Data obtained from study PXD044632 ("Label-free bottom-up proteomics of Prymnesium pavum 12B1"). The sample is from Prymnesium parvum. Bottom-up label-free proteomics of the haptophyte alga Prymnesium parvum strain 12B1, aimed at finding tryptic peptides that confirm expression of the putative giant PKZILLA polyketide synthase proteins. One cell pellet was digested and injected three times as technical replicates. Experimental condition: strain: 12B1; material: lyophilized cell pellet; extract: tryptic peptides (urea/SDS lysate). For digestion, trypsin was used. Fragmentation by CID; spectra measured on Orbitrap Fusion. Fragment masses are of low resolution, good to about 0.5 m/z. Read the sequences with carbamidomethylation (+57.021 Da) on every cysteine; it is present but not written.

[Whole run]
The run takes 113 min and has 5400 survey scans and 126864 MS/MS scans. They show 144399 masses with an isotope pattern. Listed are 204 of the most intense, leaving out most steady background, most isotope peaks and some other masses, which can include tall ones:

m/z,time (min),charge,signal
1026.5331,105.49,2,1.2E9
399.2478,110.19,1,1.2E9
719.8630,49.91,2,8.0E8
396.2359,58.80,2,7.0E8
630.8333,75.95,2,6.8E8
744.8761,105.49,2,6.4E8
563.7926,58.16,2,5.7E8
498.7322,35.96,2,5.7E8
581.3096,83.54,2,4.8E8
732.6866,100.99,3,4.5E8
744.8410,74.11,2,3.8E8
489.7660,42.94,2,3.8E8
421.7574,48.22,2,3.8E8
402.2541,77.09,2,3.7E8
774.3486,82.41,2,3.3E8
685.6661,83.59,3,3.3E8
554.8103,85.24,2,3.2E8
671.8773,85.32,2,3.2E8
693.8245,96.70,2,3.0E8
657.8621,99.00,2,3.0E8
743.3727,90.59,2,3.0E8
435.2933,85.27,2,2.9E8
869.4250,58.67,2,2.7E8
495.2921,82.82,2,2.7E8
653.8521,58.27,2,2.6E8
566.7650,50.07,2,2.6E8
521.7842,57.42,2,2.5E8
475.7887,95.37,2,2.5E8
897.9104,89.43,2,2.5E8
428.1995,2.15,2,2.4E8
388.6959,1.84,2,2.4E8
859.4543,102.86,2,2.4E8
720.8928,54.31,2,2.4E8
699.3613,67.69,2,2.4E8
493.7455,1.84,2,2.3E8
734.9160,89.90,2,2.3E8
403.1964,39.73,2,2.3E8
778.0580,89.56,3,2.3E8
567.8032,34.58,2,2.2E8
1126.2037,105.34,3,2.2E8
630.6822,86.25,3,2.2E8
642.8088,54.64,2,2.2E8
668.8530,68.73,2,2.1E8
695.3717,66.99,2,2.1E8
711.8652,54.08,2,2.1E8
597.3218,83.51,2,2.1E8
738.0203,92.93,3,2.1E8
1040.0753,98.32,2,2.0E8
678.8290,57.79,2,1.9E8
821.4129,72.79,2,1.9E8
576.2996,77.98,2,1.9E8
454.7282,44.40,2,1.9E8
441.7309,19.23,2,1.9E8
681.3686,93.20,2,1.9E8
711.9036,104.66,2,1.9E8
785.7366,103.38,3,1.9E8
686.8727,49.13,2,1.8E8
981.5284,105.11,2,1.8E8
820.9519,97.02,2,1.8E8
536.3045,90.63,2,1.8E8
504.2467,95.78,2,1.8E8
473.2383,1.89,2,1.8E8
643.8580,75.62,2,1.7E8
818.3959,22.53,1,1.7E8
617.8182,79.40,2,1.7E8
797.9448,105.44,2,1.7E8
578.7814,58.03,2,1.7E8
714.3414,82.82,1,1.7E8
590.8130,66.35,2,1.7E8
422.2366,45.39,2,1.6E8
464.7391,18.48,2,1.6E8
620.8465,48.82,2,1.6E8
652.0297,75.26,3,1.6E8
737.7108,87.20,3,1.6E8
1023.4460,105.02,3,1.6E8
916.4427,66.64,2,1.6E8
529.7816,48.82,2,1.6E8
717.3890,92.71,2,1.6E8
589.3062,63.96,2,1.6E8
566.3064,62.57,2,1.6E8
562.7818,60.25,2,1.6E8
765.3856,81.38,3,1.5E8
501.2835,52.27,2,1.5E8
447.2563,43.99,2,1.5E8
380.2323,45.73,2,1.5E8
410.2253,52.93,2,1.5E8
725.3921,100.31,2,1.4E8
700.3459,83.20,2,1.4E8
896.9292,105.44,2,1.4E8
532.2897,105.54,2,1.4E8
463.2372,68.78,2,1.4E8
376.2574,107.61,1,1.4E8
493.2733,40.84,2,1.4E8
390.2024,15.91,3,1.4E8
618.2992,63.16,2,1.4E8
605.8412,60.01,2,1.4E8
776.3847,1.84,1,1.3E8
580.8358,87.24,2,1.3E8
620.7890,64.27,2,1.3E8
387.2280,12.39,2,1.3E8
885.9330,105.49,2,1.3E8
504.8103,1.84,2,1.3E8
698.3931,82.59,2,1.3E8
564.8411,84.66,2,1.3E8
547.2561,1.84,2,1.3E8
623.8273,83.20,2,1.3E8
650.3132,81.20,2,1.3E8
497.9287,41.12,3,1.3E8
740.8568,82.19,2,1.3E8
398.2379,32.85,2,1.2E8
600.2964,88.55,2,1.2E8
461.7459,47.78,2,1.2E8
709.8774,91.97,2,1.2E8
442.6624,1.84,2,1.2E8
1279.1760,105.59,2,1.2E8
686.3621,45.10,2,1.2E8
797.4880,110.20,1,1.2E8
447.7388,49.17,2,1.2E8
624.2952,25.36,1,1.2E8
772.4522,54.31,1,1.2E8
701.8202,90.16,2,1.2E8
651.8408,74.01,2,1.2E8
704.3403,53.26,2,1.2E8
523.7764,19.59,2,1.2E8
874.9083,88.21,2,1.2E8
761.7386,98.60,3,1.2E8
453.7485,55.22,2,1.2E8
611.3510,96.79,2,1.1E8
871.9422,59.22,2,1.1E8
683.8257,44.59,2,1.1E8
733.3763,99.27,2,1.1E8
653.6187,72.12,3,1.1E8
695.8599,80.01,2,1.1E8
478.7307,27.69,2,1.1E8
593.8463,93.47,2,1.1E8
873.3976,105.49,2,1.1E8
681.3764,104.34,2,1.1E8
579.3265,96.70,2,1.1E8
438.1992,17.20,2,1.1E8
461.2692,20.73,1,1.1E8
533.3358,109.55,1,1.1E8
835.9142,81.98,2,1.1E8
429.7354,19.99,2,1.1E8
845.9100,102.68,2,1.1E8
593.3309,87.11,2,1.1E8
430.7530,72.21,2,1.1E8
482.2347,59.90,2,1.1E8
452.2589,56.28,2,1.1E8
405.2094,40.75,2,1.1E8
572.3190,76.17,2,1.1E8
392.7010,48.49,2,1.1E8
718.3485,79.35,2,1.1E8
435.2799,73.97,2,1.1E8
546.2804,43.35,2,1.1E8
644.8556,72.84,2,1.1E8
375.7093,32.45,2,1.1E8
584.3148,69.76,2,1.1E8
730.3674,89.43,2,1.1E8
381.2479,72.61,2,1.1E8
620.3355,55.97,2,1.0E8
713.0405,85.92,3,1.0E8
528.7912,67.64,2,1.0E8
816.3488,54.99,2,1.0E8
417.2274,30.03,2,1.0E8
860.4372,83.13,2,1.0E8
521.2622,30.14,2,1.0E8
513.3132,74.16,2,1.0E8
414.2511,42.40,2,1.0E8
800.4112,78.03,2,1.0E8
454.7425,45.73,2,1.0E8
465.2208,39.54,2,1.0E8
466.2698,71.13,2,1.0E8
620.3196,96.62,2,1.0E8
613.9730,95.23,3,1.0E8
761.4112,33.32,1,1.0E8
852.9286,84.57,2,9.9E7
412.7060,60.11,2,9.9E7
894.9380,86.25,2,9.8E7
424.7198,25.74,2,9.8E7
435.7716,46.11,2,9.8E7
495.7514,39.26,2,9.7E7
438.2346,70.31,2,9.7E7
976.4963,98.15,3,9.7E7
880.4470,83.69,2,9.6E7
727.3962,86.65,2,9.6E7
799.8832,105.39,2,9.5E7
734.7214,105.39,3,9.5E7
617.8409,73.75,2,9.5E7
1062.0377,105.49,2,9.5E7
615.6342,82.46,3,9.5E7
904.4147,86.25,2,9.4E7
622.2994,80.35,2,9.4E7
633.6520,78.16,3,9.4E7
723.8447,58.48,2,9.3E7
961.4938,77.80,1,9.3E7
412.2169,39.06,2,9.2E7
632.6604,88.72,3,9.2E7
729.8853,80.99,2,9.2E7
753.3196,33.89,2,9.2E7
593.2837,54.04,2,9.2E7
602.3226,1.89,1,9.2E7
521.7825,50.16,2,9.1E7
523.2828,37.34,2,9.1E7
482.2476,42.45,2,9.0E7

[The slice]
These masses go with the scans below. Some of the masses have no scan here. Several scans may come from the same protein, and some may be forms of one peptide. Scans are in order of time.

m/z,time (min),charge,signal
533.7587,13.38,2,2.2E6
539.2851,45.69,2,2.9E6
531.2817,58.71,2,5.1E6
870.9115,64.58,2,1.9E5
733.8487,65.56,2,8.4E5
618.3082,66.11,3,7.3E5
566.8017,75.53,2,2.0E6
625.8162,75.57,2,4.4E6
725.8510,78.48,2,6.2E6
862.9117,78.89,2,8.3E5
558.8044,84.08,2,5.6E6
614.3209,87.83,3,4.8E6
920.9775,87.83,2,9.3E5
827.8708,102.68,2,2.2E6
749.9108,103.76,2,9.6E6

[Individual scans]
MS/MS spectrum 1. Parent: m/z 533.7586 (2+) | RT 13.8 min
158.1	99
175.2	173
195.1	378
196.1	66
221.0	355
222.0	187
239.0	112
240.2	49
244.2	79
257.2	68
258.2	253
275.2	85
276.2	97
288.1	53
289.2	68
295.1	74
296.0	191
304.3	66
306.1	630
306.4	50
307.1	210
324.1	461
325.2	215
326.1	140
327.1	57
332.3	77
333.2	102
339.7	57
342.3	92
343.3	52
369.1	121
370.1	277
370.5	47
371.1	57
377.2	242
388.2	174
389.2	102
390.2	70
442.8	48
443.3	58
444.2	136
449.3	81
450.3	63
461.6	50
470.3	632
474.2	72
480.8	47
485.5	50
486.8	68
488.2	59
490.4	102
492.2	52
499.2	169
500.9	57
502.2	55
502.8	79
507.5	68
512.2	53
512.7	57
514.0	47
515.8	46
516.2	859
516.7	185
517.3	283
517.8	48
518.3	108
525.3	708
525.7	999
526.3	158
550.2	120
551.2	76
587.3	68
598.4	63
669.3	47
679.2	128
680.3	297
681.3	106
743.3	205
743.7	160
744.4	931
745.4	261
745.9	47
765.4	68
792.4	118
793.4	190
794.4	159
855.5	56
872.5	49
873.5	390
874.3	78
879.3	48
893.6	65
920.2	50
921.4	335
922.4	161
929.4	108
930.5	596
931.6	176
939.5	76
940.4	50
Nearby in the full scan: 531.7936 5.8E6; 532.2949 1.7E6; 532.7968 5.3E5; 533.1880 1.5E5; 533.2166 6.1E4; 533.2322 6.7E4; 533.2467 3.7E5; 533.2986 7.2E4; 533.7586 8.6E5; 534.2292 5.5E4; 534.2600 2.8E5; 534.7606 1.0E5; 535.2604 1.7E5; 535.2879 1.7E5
Peaks accounted for:
mz,ion
275.2,y2
388.2,y3
743.3,y6
872.5,y7
929.4,y8
195.1,b2
324.1,b3
550.2,b5
679.2,b6
792.4,b7
257.2,y2-H2O
499.2,y4-H2O
306.1,b3-H2O
296.0,a3
525.7,parent-NH3++
Best candidate: HGEPEELQK, probability 0.99
Protein: Protein kinase domain-containing protein (AB1Y20_012103, A0AB34IQ98)

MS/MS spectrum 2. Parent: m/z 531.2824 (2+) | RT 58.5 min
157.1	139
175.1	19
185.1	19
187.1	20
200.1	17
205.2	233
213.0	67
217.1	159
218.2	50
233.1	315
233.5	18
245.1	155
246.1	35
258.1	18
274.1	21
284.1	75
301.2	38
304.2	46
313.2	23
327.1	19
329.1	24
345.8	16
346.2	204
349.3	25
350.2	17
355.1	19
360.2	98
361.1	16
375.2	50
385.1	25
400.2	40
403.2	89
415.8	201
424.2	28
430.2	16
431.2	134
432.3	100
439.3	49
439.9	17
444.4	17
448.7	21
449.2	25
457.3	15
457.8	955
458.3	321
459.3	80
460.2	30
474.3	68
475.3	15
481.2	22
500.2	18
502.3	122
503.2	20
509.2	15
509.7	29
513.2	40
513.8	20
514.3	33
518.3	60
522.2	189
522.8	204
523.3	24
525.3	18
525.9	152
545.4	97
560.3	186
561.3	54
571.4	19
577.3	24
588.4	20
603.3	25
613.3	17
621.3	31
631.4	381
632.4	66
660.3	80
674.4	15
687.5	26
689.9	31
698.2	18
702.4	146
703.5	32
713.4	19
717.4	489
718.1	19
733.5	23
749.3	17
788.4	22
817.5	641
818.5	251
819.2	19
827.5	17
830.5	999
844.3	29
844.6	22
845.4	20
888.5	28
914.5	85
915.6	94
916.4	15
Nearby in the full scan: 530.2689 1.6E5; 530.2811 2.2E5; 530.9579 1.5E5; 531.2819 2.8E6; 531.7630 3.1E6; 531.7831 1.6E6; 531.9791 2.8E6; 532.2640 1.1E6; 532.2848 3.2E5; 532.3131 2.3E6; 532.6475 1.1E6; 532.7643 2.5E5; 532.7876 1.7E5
Peaks accounted for:
mz,ion
218.2,y2
346.2,y3
459.3,y4
560.3,y5
631.4,y6
702.4,y7
817.5,y8
914.5,y9
457.8,y9++
245.1,b2
360.2,b3
431.2,b4
502.3,b5
603.3,b6
915.6,b9
217.1,a2
403.2,a4
474.3,a5
522.2,parent-H2O++
361.1,b3 M+1
460.2,y4 M+1
503.2,b5 M+1
561.3,y5 M+1
632.4,y6 M+1
703.5,y7 M+1
818.5,y8 M+1
916.4,b9 M+1
Best candidate: FPDAATLQAK, probability 0.99
Protein: Protein kinase domain-containing protein (AB1Y20_012103, A0AB34IQ98)

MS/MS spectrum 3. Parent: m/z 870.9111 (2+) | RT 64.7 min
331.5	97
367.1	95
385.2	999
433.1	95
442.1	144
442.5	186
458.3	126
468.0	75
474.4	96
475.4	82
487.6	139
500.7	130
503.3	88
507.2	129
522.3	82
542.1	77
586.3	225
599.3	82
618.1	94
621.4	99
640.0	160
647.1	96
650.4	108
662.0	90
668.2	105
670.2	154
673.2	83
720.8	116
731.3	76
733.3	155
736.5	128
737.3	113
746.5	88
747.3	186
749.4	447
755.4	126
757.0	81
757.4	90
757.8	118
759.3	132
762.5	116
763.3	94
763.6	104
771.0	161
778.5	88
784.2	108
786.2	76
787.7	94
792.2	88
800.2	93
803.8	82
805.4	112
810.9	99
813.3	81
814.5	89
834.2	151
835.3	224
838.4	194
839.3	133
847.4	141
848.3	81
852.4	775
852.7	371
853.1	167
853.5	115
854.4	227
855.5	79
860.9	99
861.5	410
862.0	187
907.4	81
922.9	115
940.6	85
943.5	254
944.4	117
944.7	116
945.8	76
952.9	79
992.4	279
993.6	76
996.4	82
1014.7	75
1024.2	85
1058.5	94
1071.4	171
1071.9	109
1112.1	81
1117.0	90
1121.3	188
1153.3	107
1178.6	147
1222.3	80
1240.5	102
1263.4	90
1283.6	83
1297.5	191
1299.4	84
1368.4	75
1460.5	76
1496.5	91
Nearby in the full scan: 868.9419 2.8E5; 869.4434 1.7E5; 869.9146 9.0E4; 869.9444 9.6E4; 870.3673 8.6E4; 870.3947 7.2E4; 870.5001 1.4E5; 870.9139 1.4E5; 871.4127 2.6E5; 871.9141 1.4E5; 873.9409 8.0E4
Peaks accounted for:
mz,ion
442.1,y4
586.3,y6
749.4,y7
1240.5,y12
1297.5,y13
792.2,b9
992.4,b11
1299.4,b14
731.3,y7-H2O
861.5,parent-H2O++
993.6,b11 M+1
Best candidate: ADVSAGSGM[Oxidation]TVYGSPLGR, probability 0.90
Protein: Protein kinase domain-containing protein (AB1Y20_012103, A0AB34IQ98)

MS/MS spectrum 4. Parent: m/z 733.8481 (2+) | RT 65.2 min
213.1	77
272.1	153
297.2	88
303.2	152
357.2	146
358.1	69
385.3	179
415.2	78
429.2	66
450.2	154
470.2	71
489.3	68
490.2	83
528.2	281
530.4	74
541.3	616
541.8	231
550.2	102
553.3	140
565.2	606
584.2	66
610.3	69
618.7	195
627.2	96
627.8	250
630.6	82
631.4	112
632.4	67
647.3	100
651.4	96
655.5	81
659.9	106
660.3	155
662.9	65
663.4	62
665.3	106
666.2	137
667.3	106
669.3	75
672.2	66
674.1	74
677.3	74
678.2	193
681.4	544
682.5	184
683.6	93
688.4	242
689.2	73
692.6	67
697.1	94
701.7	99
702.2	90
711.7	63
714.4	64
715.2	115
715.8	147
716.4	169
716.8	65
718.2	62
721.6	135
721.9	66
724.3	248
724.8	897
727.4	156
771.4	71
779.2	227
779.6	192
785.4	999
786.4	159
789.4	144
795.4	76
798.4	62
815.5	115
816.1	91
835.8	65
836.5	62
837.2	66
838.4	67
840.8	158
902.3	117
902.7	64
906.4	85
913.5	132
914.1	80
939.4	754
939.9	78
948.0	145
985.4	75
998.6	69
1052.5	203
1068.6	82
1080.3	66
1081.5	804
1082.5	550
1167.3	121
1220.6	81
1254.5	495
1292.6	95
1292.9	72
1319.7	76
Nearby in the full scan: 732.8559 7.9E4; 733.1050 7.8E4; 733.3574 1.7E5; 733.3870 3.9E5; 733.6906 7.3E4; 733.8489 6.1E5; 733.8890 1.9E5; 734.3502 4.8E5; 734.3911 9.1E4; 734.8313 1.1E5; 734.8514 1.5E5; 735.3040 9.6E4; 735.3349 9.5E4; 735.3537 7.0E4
Peaks accounted for:
mz,ion
303.2,y3
450.2,y4
565.2,y5
678.2,y6
779.2,y7
939.4,y8
470.2,y8++
1052.5,y9
1167.3,y10
1254.5,y11
627.8,y11++
677.3,y12++
213.1,b2
415.2,b4
528.2,b5
688.4,b6
789.4,b7
902.3,b8
1292.6,b12
771.4,b7-H2O
272.1,a3
660.3,y6-H2O or a6
724.8,parent-H2O++
Best candidate: IVSDLCTIDM[Oxidation]GAR, probability 0.99
Protein: Protein kinase domain-containing protein (AB1Y20_012103, A0AB34IQ98)

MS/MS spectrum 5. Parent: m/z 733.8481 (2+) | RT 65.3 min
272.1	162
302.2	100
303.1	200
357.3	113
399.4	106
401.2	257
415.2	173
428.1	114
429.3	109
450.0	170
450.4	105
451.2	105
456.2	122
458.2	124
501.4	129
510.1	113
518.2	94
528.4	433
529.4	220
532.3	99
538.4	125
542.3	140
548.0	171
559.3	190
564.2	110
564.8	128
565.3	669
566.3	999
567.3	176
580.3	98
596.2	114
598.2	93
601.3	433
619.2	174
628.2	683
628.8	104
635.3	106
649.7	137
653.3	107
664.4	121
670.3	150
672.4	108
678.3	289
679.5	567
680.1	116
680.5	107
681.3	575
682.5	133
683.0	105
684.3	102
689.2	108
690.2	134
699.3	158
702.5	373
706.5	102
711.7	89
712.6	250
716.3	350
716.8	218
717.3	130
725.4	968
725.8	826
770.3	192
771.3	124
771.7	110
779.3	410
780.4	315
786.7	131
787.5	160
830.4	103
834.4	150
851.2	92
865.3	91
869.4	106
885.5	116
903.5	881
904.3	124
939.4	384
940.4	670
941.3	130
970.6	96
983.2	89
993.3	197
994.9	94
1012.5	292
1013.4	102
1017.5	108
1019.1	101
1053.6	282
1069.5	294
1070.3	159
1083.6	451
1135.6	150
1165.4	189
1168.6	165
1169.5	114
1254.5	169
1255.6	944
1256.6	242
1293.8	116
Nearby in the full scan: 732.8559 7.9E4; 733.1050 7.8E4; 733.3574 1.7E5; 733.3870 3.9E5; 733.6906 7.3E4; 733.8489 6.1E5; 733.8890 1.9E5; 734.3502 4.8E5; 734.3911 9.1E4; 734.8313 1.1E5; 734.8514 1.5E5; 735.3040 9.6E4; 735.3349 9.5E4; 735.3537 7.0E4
Same precursor as scan 4 and at about the same time. Shared peaks include scan 4's y3, y4, y5, y6, y7, y8, y11 and y11++.
Peaks accounted for:
mz,ion
303.1,y3
450.0,y4
565.3,y5
678.3,y6
779.3,y7
939.4,y8
1254.5,y11
628.2,y11++
415.2,b4
528.4,b5
1017.5,b9
670.3,b6-H2O
272.1,a3
Best candidate: IVSDLCTIDM[Oxidation]GAR, probability 0.99
Protein: Protein kinase domain-containing protein (AB1Y20_012103, A0AB34IQ98)

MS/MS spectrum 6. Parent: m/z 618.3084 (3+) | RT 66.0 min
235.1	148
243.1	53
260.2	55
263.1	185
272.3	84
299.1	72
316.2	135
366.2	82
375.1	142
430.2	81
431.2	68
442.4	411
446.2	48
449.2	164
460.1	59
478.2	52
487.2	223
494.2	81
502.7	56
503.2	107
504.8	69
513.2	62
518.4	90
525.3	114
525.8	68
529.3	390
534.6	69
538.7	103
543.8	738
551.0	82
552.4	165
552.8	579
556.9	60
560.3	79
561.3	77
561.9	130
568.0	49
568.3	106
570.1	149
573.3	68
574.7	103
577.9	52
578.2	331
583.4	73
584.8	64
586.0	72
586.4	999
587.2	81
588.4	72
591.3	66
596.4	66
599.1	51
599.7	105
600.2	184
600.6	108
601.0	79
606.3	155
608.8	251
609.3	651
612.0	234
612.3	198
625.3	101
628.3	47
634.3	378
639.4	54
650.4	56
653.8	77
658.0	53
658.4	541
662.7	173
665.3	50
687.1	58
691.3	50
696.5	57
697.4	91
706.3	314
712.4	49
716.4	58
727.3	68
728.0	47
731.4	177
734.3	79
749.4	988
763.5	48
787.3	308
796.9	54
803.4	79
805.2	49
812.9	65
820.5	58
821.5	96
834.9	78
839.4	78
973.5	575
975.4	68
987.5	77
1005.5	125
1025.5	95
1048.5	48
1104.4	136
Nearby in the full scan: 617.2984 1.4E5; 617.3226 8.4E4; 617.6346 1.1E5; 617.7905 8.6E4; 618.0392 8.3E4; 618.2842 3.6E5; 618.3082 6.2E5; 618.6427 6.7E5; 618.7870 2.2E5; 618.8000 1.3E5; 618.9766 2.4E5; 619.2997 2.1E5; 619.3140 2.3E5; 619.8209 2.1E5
Relative to scan 3, the neutral mass is about 112.10 Da heavier. The peaks in common include that scan's y4, y6 and y7. Shifted by that mass: scan 3's b11 to 1104.4 (b12 here).
Peaks accounted for:
mz,ion
442.4,y4
529.3,y5
586.4,y6
749.4,y7
716.4,b8
1005.5,b11
503.2,b11++
1104.4,b12
552.8,b12++
634.3,b13++
662.7,b14++
706.3,b15++
568.3,y6-H2O
731.4,y7-H2O
494.2,b11-H2O++
543.8,b12-H2O++
625.3,b13-H2O++
697.4,b15-H2O++
587.2,y6 M+1
Best candidate: KADVSAGSGMTVYGSPLGR, probability 0.90
Protein: Protein kinase domain-containing protein (AB1Y20_012103, A0AB34IQ98)

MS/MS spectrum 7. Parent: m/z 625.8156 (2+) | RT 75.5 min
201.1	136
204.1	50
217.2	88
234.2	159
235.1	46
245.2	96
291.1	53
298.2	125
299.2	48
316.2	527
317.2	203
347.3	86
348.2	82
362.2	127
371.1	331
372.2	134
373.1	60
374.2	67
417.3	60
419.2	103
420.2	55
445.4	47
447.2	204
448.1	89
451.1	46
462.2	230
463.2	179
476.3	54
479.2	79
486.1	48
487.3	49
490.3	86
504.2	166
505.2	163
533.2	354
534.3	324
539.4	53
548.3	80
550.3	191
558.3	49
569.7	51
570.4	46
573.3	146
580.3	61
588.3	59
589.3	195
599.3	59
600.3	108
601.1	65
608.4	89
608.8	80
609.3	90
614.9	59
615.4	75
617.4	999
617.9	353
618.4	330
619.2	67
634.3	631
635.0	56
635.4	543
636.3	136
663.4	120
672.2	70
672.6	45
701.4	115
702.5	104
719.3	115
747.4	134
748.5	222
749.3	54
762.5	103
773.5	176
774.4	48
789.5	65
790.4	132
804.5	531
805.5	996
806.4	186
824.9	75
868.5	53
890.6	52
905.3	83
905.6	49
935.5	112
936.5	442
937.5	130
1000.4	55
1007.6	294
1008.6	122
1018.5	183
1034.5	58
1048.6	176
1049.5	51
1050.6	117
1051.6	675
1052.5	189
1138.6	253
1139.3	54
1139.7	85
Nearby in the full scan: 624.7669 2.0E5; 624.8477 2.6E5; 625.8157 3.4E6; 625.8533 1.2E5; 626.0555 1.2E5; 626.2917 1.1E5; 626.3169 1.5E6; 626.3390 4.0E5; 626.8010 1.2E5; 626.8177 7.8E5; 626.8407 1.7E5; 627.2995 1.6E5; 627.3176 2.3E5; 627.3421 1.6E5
Peaks accounted for:
mz,ion
234.2,y2
347.3,y3
462.2,y4
533.2,y5
634.3,y6
747.4,y7
374.2,y7++
804.5,y8
935.5,y9
1050.6,y10
201.1,b2
316.2,b3
447.2,b4
504.2,b5
789.5,b8
298.2,b3-H2O
486.1,b5-H2O
599.3,b6-H2O
419.2,a4
476.3,a5
589.3,a6
Best candidate: ISDMGLTADISK, probability 0.99
Protein: Protein kinase domain-containing protein (AB1Y20_012103, A0AB34IQ98)

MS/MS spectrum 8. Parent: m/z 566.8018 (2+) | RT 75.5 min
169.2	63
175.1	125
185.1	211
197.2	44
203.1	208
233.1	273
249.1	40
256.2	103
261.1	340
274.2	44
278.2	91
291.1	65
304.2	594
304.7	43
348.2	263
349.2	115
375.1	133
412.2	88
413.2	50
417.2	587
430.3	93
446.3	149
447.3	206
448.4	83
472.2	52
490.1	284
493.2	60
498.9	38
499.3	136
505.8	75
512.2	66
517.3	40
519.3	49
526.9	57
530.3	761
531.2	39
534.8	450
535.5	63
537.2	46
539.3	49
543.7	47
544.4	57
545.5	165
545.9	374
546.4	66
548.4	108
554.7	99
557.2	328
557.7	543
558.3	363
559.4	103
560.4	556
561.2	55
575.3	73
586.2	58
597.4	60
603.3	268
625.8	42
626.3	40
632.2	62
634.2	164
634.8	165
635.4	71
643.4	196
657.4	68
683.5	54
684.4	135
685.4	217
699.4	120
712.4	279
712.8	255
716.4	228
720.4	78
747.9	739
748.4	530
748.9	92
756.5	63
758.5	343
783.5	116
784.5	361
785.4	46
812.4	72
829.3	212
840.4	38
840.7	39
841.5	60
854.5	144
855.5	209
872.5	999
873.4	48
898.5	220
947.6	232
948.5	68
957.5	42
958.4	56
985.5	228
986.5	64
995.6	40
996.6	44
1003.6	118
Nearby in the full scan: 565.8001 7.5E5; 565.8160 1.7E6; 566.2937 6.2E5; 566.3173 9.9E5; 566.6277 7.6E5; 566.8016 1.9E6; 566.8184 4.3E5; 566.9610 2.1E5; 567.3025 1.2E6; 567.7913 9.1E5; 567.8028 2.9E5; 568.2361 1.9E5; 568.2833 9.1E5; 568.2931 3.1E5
Peaks accounted for:
mz,ion
175.1,y1
304.2,y2
417.2,y3
530.3,y4
643.4,y5
758.5,y6
872.5,y7
985.5,y8
261.1,b2
375.1,b3
490.1,b4
603.3,b5
716.4,b6
829.3,b7
958.4,b8
854.5,y7-H2O
855.5,y7-NH3
472.2,b4-H2O
586.2,b5-NH3
699.4,b6-NH3
812.4,b7-NH3
233.1,a2
575.3,a5
557.7,parent-H2O++
531.2,y4 M+1
873.4,y7 M+1
986.5,y8 M+1
Best candidate: M[Oxidation]LNDILIER, probability 0.99
Protein: Protein kinase domain-containing protein (AB1Y20_012103, A0AB34IQ98)

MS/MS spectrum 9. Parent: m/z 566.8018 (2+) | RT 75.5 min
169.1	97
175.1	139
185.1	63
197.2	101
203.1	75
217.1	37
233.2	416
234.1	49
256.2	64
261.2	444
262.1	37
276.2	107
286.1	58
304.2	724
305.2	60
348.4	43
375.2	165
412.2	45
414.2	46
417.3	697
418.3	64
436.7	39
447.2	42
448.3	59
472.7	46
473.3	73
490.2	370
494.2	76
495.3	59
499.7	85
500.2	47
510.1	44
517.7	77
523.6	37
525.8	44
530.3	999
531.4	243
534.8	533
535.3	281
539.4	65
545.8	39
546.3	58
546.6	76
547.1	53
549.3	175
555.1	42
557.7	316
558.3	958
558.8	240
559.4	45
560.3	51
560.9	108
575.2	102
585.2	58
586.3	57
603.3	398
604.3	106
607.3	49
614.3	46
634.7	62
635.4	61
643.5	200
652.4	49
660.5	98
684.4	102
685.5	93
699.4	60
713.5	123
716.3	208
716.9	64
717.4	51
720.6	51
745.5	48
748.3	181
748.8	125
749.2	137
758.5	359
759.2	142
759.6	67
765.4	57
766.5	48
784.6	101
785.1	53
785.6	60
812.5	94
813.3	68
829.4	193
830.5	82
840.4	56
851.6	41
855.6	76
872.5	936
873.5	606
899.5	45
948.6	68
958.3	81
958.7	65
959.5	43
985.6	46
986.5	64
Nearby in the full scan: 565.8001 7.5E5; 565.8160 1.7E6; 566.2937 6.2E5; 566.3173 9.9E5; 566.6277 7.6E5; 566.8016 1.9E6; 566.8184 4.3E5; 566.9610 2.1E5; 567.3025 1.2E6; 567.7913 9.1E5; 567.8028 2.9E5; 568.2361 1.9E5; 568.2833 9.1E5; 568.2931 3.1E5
The same precursor as scan 8 and at about the same time. The peaks in common include that scan's y1, y2, y3, y4, y5, y6, y7 and y8.
Peaks accounted for:
mz,ion
175.1,y1
304.2,y2
417.3,y3
530.3,y4
643.5,y5
758.5,y6
872.5,y7
985.6,y8
261.2,b2
375.2,b3
490.2,b4
603.3,b5
716.3,b6
829.4,b7
473.3,b4-NH3
585.2,b5-H2O
699.4,b6-NH3
233.2,a2
558.3,parent-H2O++
418.3,y3 M+1
531.4,y4 M+1
604.3,b5 M+1
830.5,b7 M+1
873.5,y7 M+1
Best candidate: M[Oxidation]LNDILIER, probability 0.99
Protein: Protein kinase domain-containing protein (AB1Y20_012103, A0AB34IQ98)

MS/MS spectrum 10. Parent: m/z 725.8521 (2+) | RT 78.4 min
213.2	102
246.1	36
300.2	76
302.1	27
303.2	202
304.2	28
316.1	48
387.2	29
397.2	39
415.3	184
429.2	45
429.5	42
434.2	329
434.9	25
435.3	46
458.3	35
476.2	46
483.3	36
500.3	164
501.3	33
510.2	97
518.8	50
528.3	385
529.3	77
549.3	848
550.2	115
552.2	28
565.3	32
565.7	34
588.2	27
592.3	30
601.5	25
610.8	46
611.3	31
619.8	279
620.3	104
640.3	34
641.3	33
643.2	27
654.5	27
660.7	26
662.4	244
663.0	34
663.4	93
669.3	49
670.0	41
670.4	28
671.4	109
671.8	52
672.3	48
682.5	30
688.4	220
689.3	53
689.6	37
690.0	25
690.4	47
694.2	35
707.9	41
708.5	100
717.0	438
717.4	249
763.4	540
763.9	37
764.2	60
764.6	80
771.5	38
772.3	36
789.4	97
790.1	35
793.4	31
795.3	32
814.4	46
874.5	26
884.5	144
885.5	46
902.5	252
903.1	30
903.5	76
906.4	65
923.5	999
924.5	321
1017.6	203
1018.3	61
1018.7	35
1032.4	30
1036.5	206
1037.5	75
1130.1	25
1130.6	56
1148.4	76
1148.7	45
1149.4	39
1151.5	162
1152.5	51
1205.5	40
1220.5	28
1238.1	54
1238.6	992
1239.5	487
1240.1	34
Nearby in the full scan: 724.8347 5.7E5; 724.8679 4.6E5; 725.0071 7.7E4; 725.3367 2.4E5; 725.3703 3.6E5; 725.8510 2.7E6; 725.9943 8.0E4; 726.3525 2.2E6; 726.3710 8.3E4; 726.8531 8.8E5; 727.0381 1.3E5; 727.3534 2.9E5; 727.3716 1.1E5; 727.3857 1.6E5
Relative to scan 4, the neutral mass is about 15.99 Da lighter. Recurring here: that scan's b2, b4, b5, b6, b7, b8 and y3. Moved by the same mass: that scan's y4 to 434.2, y5 to 549.3, y6 to 662.4, y7 to 763.4, y8 to 923.5.
Peaks accounted for:
mz,ion
246.1,y2
303.2,y3
434.2,y4
549.3,y5
662.4,y6
763.4,y7
923.5,y8
1036.5,y9
1151.5,y10
1238.6,y11
619.8,y11++
213.2,b2
300.2,b3
415.3,b4
528.3,b5
688.4,b6
789.4,b7
902.5,b8
1017.6,b9
1148.7,b10
1205.5,b11
906.4,y8-NH3
1220.5,y11-H2O
397.2,b4-H2O
671.4,b6-NH3
771.5,b7-H2O
884.5,b8-H2O
1130.6,b10-H2O
387.2,a4
500.3,a5
874.5,a8
717.0,parent-H2O++
529.3,b5 M+1
550.2,y5 M+1
689.3,b6 M+1
885.5,b8-H2O M+1
924.5,y8 M+1
1037.5,y9 M+1
1152.5,y10 M+1
1239.5,y11 M+1
Best candidate: IVSDLCTIDMGAR, probability 0.99
Protein: Protein kinase domain-containing protein (AB1Y20_012103, A0AB34IQ98)

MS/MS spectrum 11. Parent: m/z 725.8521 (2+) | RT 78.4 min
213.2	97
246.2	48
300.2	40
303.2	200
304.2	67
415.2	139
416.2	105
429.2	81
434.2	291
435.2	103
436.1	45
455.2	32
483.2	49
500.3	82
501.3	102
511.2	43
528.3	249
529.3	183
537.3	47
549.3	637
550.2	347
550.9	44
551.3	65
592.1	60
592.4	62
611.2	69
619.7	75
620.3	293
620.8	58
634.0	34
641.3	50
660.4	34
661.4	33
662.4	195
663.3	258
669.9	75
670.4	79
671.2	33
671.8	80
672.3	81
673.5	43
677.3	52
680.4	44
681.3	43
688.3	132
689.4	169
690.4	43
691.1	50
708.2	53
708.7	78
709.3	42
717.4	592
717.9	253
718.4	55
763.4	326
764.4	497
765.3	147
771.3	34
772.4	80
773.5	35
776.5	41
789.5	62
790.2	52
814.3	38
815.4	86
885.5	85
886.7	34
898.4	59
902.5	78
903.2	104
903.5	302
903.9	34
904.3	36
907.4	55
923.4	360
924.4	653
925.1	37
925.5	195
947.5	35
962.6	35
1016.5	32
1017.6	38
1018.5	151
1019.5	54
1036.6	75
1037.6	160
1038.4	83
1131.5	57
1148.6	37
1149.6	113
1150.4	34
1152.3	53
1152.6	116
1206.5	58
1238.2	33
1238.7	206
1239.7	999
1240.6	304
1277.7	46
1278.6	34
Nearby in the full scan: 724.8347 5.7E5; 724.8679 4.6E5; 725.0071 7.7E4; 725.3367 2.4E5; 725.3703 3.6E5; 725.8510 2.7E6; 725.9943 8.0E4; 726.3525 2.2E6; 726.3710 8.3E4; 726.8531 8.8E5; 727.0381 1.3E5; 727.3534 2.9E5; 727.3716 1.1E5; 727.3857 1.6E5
Same precursor as scan 10 and at about the same time. Shared peaks include scan 10's y3, y4, y5, y6, y7, y8, y9 and y11.
Peaks accounted for:
mz,ion
246.2,y2
303.2,y3
434.2,y4
549.3,y5
662.4,y6
763.4,y7
923.4,y8
1036.6,y9
1238.7,y11
213.2,b2
300.2,b3
415.2,b4
528.3,b5
688.3,b6
789.5,b7
902.5,b8
1017.6,b9
1148.6,b10
1018.5,y9-H2O
670.4,b6-H2O
771.3,b7-H2O
500.3,a5
435.2,y4 M+1
671.2,b6-H2O M+1
Best candidate: IVSDLCTIDMGAR, probability 0.99
Protein: Protein kinase domain-containing protein (AB1Y20_012103, A0AB34IQ98)

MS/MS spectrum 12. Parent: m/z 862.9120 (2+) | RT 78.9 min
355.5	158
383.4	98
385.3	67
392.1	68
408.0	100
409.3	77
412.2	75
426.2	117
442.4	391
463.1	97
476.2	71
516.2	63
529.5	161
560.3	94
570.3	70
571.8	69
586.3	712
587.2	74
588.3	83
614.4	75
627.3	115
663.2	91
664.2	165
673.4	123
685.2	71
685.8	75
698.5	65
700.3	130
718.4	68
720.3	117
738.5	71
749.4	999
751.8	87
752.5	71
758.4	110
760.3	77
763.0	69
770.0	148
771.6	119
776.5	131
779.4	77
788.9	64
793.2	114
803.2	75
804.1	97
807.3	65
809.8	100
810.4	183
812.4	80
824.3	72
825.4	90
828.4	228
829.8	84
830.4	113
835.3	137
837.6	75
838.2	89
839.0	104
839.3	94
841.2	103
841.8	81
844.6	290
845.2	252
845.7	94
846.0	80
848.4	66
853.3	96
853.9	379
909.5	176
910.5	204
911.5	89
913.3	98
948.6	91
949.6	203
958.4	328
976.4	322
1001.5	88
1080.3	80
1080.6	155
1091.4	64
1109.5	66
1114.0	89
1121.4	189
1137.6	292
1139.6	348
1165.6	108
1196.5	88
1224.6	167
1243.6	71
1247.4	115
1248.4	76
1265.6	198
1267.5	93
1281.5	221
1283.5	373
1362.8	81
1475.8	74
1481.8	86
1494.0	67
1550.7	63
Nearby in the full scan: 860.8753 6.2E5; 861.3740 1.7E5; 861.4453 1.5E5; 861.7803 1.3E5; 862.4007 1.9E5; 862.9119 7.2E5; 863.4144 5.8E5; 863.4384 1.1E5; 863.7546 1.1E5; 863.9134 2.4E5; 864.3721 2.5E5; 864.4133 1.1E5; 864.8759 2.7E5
Against scan 3, this peptide measures about 16.00 Da lighter. Shared peaks include scan 3's y4, y6 and y7. Shifted by that mass: that scan's b9 to 776.5, b11 to 976.4, b14 to 1283.5, y12 to 1224.6, y13 to 1281.5.
Peaks accounted for:
mz,ion
442.4,y4
529.5,y5
586.3,y6
749.4,y7
848.4,y8
949.6,y9
1080.6,y10
1137.6,y11
1224.6,y12
1281.5,y13
770.0,y16++
588.3,b7
776.5,b9
976.4,b11
1139.6,b12
1196.5,b13
1283.5,b14
1494.0,b16
1550.7,b17
830.4,y8-H2O
426.2,b5-H2O
570.3,b7-H2O
627.3,b8-H2O
758.4,b9-H2O
958.4,b11-H2O
1121.4,b12-H2O
1265.6,b14-H2O
1362.8,b15-H2O
1475.8,b16-H2O
853.9,parent-H2O++
587.2,y6 M+1
Best candidate: ADVSAGSGMTVYGSPLGR, probability 0.99
Protein: Protein kinase domain-containing protein (AB1Y20_012103, A0AB34IQ98)

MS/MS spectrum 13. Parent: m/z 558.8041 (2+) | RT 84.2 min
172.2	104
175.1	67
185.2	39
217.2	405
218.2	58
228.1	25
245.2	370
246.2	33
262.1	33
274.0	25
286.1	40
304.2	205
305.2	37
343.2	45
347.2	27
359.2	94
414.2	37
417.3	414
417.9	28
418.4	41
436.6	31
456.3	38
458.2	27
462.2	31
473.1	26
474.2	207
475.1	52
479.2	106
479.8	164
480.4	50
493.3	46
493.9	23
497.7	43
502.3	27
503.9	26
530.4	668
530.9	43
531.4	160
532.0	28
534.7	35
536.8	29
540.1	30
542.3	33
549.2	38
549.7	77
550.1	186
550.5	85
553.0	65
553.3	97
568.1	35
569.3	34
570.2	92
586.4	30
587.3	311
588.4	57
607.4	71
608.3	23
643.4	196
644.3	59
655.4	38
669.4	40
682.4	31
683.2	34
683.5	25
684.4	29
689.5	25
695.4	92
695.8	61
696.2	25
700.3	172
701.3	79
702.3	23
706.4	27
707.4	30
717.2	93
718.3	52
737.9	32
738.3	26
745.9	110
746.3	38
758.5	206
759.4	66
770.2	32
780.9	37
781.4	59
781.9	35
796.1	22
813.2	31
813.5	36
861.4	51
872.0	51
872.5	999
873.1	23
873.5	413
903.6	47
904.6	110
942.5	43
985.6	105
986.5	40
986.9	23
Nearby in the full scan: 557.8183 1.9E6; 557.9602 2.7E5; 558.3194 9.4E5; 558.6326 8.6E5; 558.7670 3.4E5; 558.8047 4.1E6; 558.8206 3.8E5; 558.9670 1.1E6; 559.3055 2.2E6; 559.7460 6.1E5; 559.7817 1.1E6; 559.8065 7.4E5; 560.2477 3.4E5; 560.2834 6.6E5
Against scan 8, this peptide measures about 16.00 Da lighter. Shared peaks include that scan's y1, y2, y3, y4, y5, y6, y7 and y8. Shifted by that mass: scan 8's b2 to 245.2, b3 to 359.2, b4 to 474.2, b5 to 587.3, b6 to 700.3.
Peaks accounted for:
mz,ion
175.1,y1
304.2,y2
417.3,y3
530.4,y4
643.4,y5
758.5,y6
872.5,y7
985.6,y8
245.2,b2
359.2,b3
474.2,b4
587.3,b5
700.3,b6
813.5,b7
942.5,b8
456.3,b4-H2O
570.2,b5-NH3
682.4,b6-H2O
217.2,a2
550.1,parent-H2O++
475.1,b4 M+1
588.4,b5 M+1
644.3,y5 M+1
701.3,b6 M+1
759.4,y6 M+1
986.5,y8 M+1
Best candidate: MLNDILIER, probability 0.99
Protein: Protein kinase domain-containing protein (AB1Y20_012103, A0AB34IQ98)

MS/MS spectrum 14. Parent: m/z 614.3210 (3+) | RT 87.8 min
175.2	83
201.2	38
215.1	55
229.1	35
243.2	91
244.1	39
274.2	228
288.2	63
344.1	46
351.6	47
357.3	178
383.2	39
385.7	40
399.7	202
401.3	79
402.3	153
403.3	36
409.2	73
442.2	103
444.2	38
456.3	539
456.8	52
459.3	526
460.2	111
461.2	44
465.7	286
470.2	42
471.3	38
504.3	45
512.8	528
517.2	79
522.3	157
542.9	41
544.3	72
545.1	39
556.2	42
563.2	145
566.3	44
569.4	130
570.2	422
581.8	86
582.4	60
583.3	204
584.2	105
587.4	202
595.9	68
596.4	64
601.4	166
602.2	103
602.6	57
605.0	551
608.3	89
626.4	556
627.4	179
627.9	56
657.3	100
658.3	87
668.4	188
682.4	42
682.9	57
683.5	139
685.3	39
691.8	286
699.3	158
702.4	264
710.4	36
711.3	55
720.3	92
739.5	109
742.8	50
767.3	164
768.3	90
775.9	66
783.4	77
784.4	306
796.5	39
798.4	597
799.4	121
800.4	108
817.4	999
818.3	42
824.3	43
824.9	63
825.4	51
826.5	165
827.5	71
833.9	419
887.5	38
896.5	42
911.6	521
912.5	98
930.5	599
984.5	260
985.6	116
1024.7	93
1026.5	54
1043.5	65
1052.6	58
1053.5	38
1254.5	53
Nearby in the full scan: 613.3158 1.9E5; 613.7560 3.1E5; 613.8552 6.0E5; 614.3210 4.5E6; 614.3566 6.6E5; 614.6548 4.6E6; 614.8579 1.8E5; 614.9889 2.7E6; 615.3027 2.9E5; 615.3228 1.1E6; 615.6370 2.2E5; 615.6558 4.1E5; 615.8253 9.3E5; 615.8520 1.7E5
Peaks accounted for:
mz,ion
175.2,y1
274.2,y2
402.3,y3
459.3,y4
587.4,y5
702.4,y6
817.4,y7
409.2,y7++
930.5,y8
465.7,y8++
1043.5,y9
522.3,y9++
229.1,b2
357.3,b3
699.3,b6
798.4,b7
399.7,b7++
911.6,b8
456.3,b8++
1024.7,b9
512.8,b9++
627.9,b11++
691.8,b12++
720.3,b13++
784.4,b14++
833.9,b15++
442.2,y4-NH3
569.4,y5-H2O
682.4,b6-NH3
201.2,a2
403.3,y3 M+1
460.2,y4 M+1
818.3,y7 M+1
912.5,b8 M+1
Best candidate: DLKPMNVLLDDQGQVR, probability 0.99
Protein: Protein kinase domain-containing protein (AB1Y20_012103, A0AB34IQ98)

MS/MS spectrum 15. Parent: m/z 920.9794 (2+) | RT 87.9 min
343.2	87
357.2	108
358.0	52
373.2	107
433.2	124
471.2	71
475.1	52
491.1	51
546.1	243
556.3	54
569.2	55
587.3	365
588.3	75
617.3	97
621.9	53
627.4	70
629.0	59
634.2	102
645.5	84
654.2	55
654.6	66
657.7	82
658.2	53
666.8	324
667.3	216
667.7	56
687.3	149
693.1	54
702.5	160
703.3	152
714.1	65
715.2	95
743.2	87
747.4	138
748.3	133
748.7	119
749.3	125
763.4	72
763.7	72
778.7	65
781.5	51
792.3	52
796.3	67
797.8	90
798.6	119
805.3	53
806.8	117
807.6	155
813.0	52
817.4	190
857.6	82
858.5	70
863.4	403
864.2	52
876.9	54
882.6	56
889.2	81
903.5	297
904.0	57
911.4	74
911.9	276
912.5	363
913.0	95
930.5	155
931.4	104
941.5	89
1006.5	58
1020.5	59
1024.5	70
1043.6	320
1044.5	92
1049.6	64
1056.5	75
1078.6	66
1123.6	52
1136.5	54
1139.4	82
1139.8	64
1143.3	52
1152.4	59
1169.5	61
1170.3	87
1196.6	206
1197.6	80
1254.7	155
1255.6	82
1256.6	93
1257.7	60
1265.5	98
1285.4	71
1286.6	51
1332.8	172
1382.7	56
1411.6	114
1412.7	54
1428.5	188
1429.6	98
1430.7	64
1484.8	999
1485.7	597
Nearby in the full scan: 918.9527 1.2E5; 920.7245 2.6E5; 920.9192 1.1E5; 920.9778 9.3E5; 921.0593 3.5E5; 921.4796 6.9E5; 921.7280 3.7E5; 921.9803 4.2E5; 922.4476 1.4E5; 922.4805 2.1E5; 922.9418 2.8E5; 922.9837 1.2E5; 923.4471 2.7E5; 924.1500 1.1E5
The same neutral mass as scan 14, at another charge and at about the same time. Recurring here: that scan's b3, b8, b9, y5, y6, y7, y8 and y9.
Peaks accounted for:
mz,ion
587.3,y5
702.5,y6
817.4,y7
930.5,y8
1043.6,y9
1256.6,y11
629.0,y11++
1484.8,y13
863.4,y15++
357.2,b3
911.4,b8
1024.5,b9
1139.8,b10
1254.7,b11
1382.7,b12
781.5,b7-NH3
1006.5,b9-H2O
911.9,parent-H2O++
588.3,y5 M+1
931.4,y8 M+1
1044.5,y9 M+1
1255.6,b11 M+1
1257.7,y11 M+1
1485.7,y13 M+1
Best candidate: DLKPMNVLLDDQGQVR, probability 0.99
Protein: Protein kinase domain-containing protein (AB1Y20_012103, A0AB34IQ98)

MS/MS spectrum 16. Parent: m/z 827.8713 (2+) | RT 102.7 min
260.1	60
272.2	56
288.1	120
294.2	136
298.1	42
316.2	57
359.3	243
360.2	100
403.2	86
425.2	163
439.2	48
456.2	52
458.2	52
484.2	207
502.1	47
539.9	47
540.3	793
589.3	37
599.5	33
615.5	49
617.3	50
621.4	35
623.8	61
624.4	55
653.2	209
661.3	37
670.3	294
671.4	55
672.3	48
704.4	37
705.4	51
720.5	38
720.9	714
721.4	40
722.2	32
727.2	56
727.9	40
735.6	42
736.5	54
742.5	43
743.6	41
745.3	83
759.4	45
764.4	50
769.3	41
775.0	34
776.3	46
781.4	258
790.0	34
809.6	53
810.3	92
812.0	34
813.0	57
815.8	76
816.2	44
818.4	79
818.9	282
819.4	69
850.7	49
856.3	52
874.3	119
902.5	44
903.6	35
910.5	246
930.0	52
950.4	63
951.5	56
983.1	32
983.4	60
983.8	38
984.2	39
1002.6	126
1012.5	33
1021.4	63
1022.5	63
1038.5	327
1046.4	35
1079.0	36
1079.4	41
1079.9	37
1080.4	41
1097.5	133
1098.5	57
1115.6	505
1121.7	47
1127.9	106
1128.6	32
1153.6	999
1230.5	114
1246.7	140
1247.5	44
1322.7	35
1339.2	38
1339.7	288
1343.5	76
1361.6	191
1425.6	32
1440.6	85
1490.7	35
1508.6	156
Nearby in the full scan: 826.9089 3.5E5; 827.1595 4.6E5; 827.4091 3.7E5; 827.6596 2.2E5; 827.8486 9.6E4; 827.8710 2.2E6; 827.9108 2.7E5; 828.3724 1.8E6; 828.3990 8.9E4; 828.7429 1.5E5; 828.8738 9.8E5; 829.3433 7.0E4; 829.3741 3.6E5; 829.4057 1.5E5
Peaks accounted for:
mz,ion
294.2,y2
425.2,y3
540.3,y4
653.2,y5
781.4,y6
910.5,y7
1038.5,y8
1153.6,y9
1339.7,y10
670.3,y10++
1440.6,y11
720.9,y11++
316.2,b3
502.1,b4
617.3,b5
745.3,b6
874.3,b7
1002.6,b8
1115.6,b9
1230.5,b10
1361.6,b11
1508.6,b12
764.4,y6-NH3
1021.4,y8-NH3
298.1,b3-H2O
484.2,b4-H2O
856.3,b7-H2O
1097.5,b9-H2O
1343.5,b11-H2O
1490.7,b12-H2O
288.1,a3
589.3,a5
818.9,parent-H2O++
Best candidate: DVTWDQEQIDMFK, probability 0.99
Protein: Protein kinase domain-containing protein (AB1Y20_012103, A0AB34IQ98)

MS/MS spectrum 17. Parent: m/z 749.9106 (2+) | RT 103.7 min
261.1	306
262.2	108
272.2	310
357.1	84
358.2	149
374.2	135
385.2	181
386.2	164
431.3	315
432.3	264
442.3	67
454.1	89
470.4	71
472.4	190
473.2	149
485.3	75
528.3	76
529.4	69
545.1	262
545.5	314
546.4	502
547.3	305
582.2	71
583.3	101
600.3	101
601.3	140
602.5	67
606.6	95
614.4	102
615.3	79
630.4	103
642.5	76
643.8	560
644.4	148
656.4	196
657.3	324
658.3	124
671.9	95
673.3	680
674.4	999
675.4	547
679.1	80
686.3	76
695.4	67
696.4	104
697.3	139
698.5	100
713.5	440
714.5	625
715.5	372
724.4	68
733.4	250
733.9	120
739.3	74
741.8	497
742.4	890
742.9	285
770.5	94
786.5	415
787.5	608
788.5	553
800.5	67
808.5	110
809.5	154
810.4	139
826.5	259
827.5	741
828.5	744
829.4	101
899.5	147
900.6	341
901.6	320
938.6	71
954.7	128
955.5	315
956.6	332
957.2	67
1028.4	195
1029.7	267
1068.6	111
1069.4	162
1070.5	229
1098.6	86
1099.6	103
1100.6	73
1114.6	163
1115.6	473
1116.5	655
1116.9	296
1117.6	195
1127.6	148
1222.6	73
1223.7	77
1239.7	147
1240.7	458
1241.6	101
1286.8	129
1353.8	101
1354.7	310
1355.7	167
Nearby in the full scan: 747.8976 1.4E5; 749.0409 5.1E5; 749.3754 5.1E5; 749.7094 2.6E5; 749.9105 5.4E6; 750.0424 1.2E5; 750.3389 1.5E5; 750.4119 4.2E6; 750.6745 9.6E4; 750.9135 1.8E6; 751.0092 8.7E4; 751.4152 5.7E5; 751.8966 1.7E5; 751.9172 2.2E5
Peaks accounted for:
mz,ion
261.1,y2
374.2,y3
431.3,y4
545.5,y5
673.3,y6
786.5,y7
899.5,y8
1114.6,y10
614.4,y11++
272.2,b3
385.2,b4
472.4,b5
600.3,b6
713.5,b7
826.5,b8
954.7,b9
1068.6,b10
528.3,y5-NH3
656.4,y6-NH3
582.2,b6-H2O
583.3,b6-NH3
695.4,b7-H2O
696.4,b7-NH3
808.5,b8-H2O
809.5,b8-NH3
357.1,a4 or y3-NH3
741.8,parent-NH3++
Best candidate: DVGLSQLIQNGLNK, probability 0.99
Protein: Protein kinase domain-containing protein (AB1Y20_012103, A0AB34IQ98)

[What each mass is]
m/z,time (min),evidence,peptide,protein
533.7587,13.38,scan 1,HGEPEELQK,Protein kinase domain-containing protein (A0AB34IQ98)
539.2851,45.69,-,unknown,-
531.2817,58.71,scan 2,FPDAATLQAK,Protein kinase domain-containing protein (A0AB34IQ98)
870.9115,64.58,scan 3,ADVSAGSGM[Oxidation]TVYGSPLGR,Protein kinase domain-containing protein (A0AB34IQ98)
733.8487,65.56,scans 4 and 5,IVSDLCTIDM[Oxidation]GAR,Protein kinase domain-containing protein (A0AB34IQ98)
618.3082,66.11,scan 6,KADVSAGSGMTVYGSPLGR,Protein kinase domain-containing protein (A0AB34IQ98)
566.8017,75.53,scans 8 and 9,M[Oxidation]LNDILIER,Protein kinase domain-containing protein (A0AB34IQ98)
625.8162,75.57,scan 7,ISDMGLTADISK,Protein kinase domain-containing protein (A0AB34IQ98)
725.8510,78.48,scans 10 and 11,IVSDLCTIDMGAR,Protein kinase domain-containing protein (A0AB34IQ98)
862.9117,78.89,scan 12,ADVSAGSGMTVYGSPLGR,Protein kinase domain-containing protein (A0AB34IQ98)
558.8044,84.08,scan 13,MLNDILIER,Protein kinase domain-containing protein (A0AB34IQ98)
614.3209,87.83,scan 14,DLKPMNVLLDDQGQVR,Protein kinase domain-containing protein (A0AB34IQ98)
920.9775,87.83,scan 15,DLKPMNVLLDDQGQVR,Protein kinase domain-containing protein (A0AB34IQ98)
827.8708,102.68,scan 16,DVTWDQEQIDMFK,Protein kinase domain-containing protein (A0AB34IQ98)
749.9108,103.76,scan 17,DVGLSQLIQNGLNK,Protein kinase domain-containing protein (A0AB34IQ98)

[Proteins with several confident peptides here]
- Scans 1, 2, 3, 4, 5, 6, 7, 8, 9, 10, 11, 12, 13, 14, 15, 16 and 17: 10 peptides of Protein kinase domain-containing protein (AB1Y20_012103, A0AB34IQ98). These scans cover residues 10-23, 31-59, 179-187, 267-294, 360-381 and 434-446 of its 484 residues.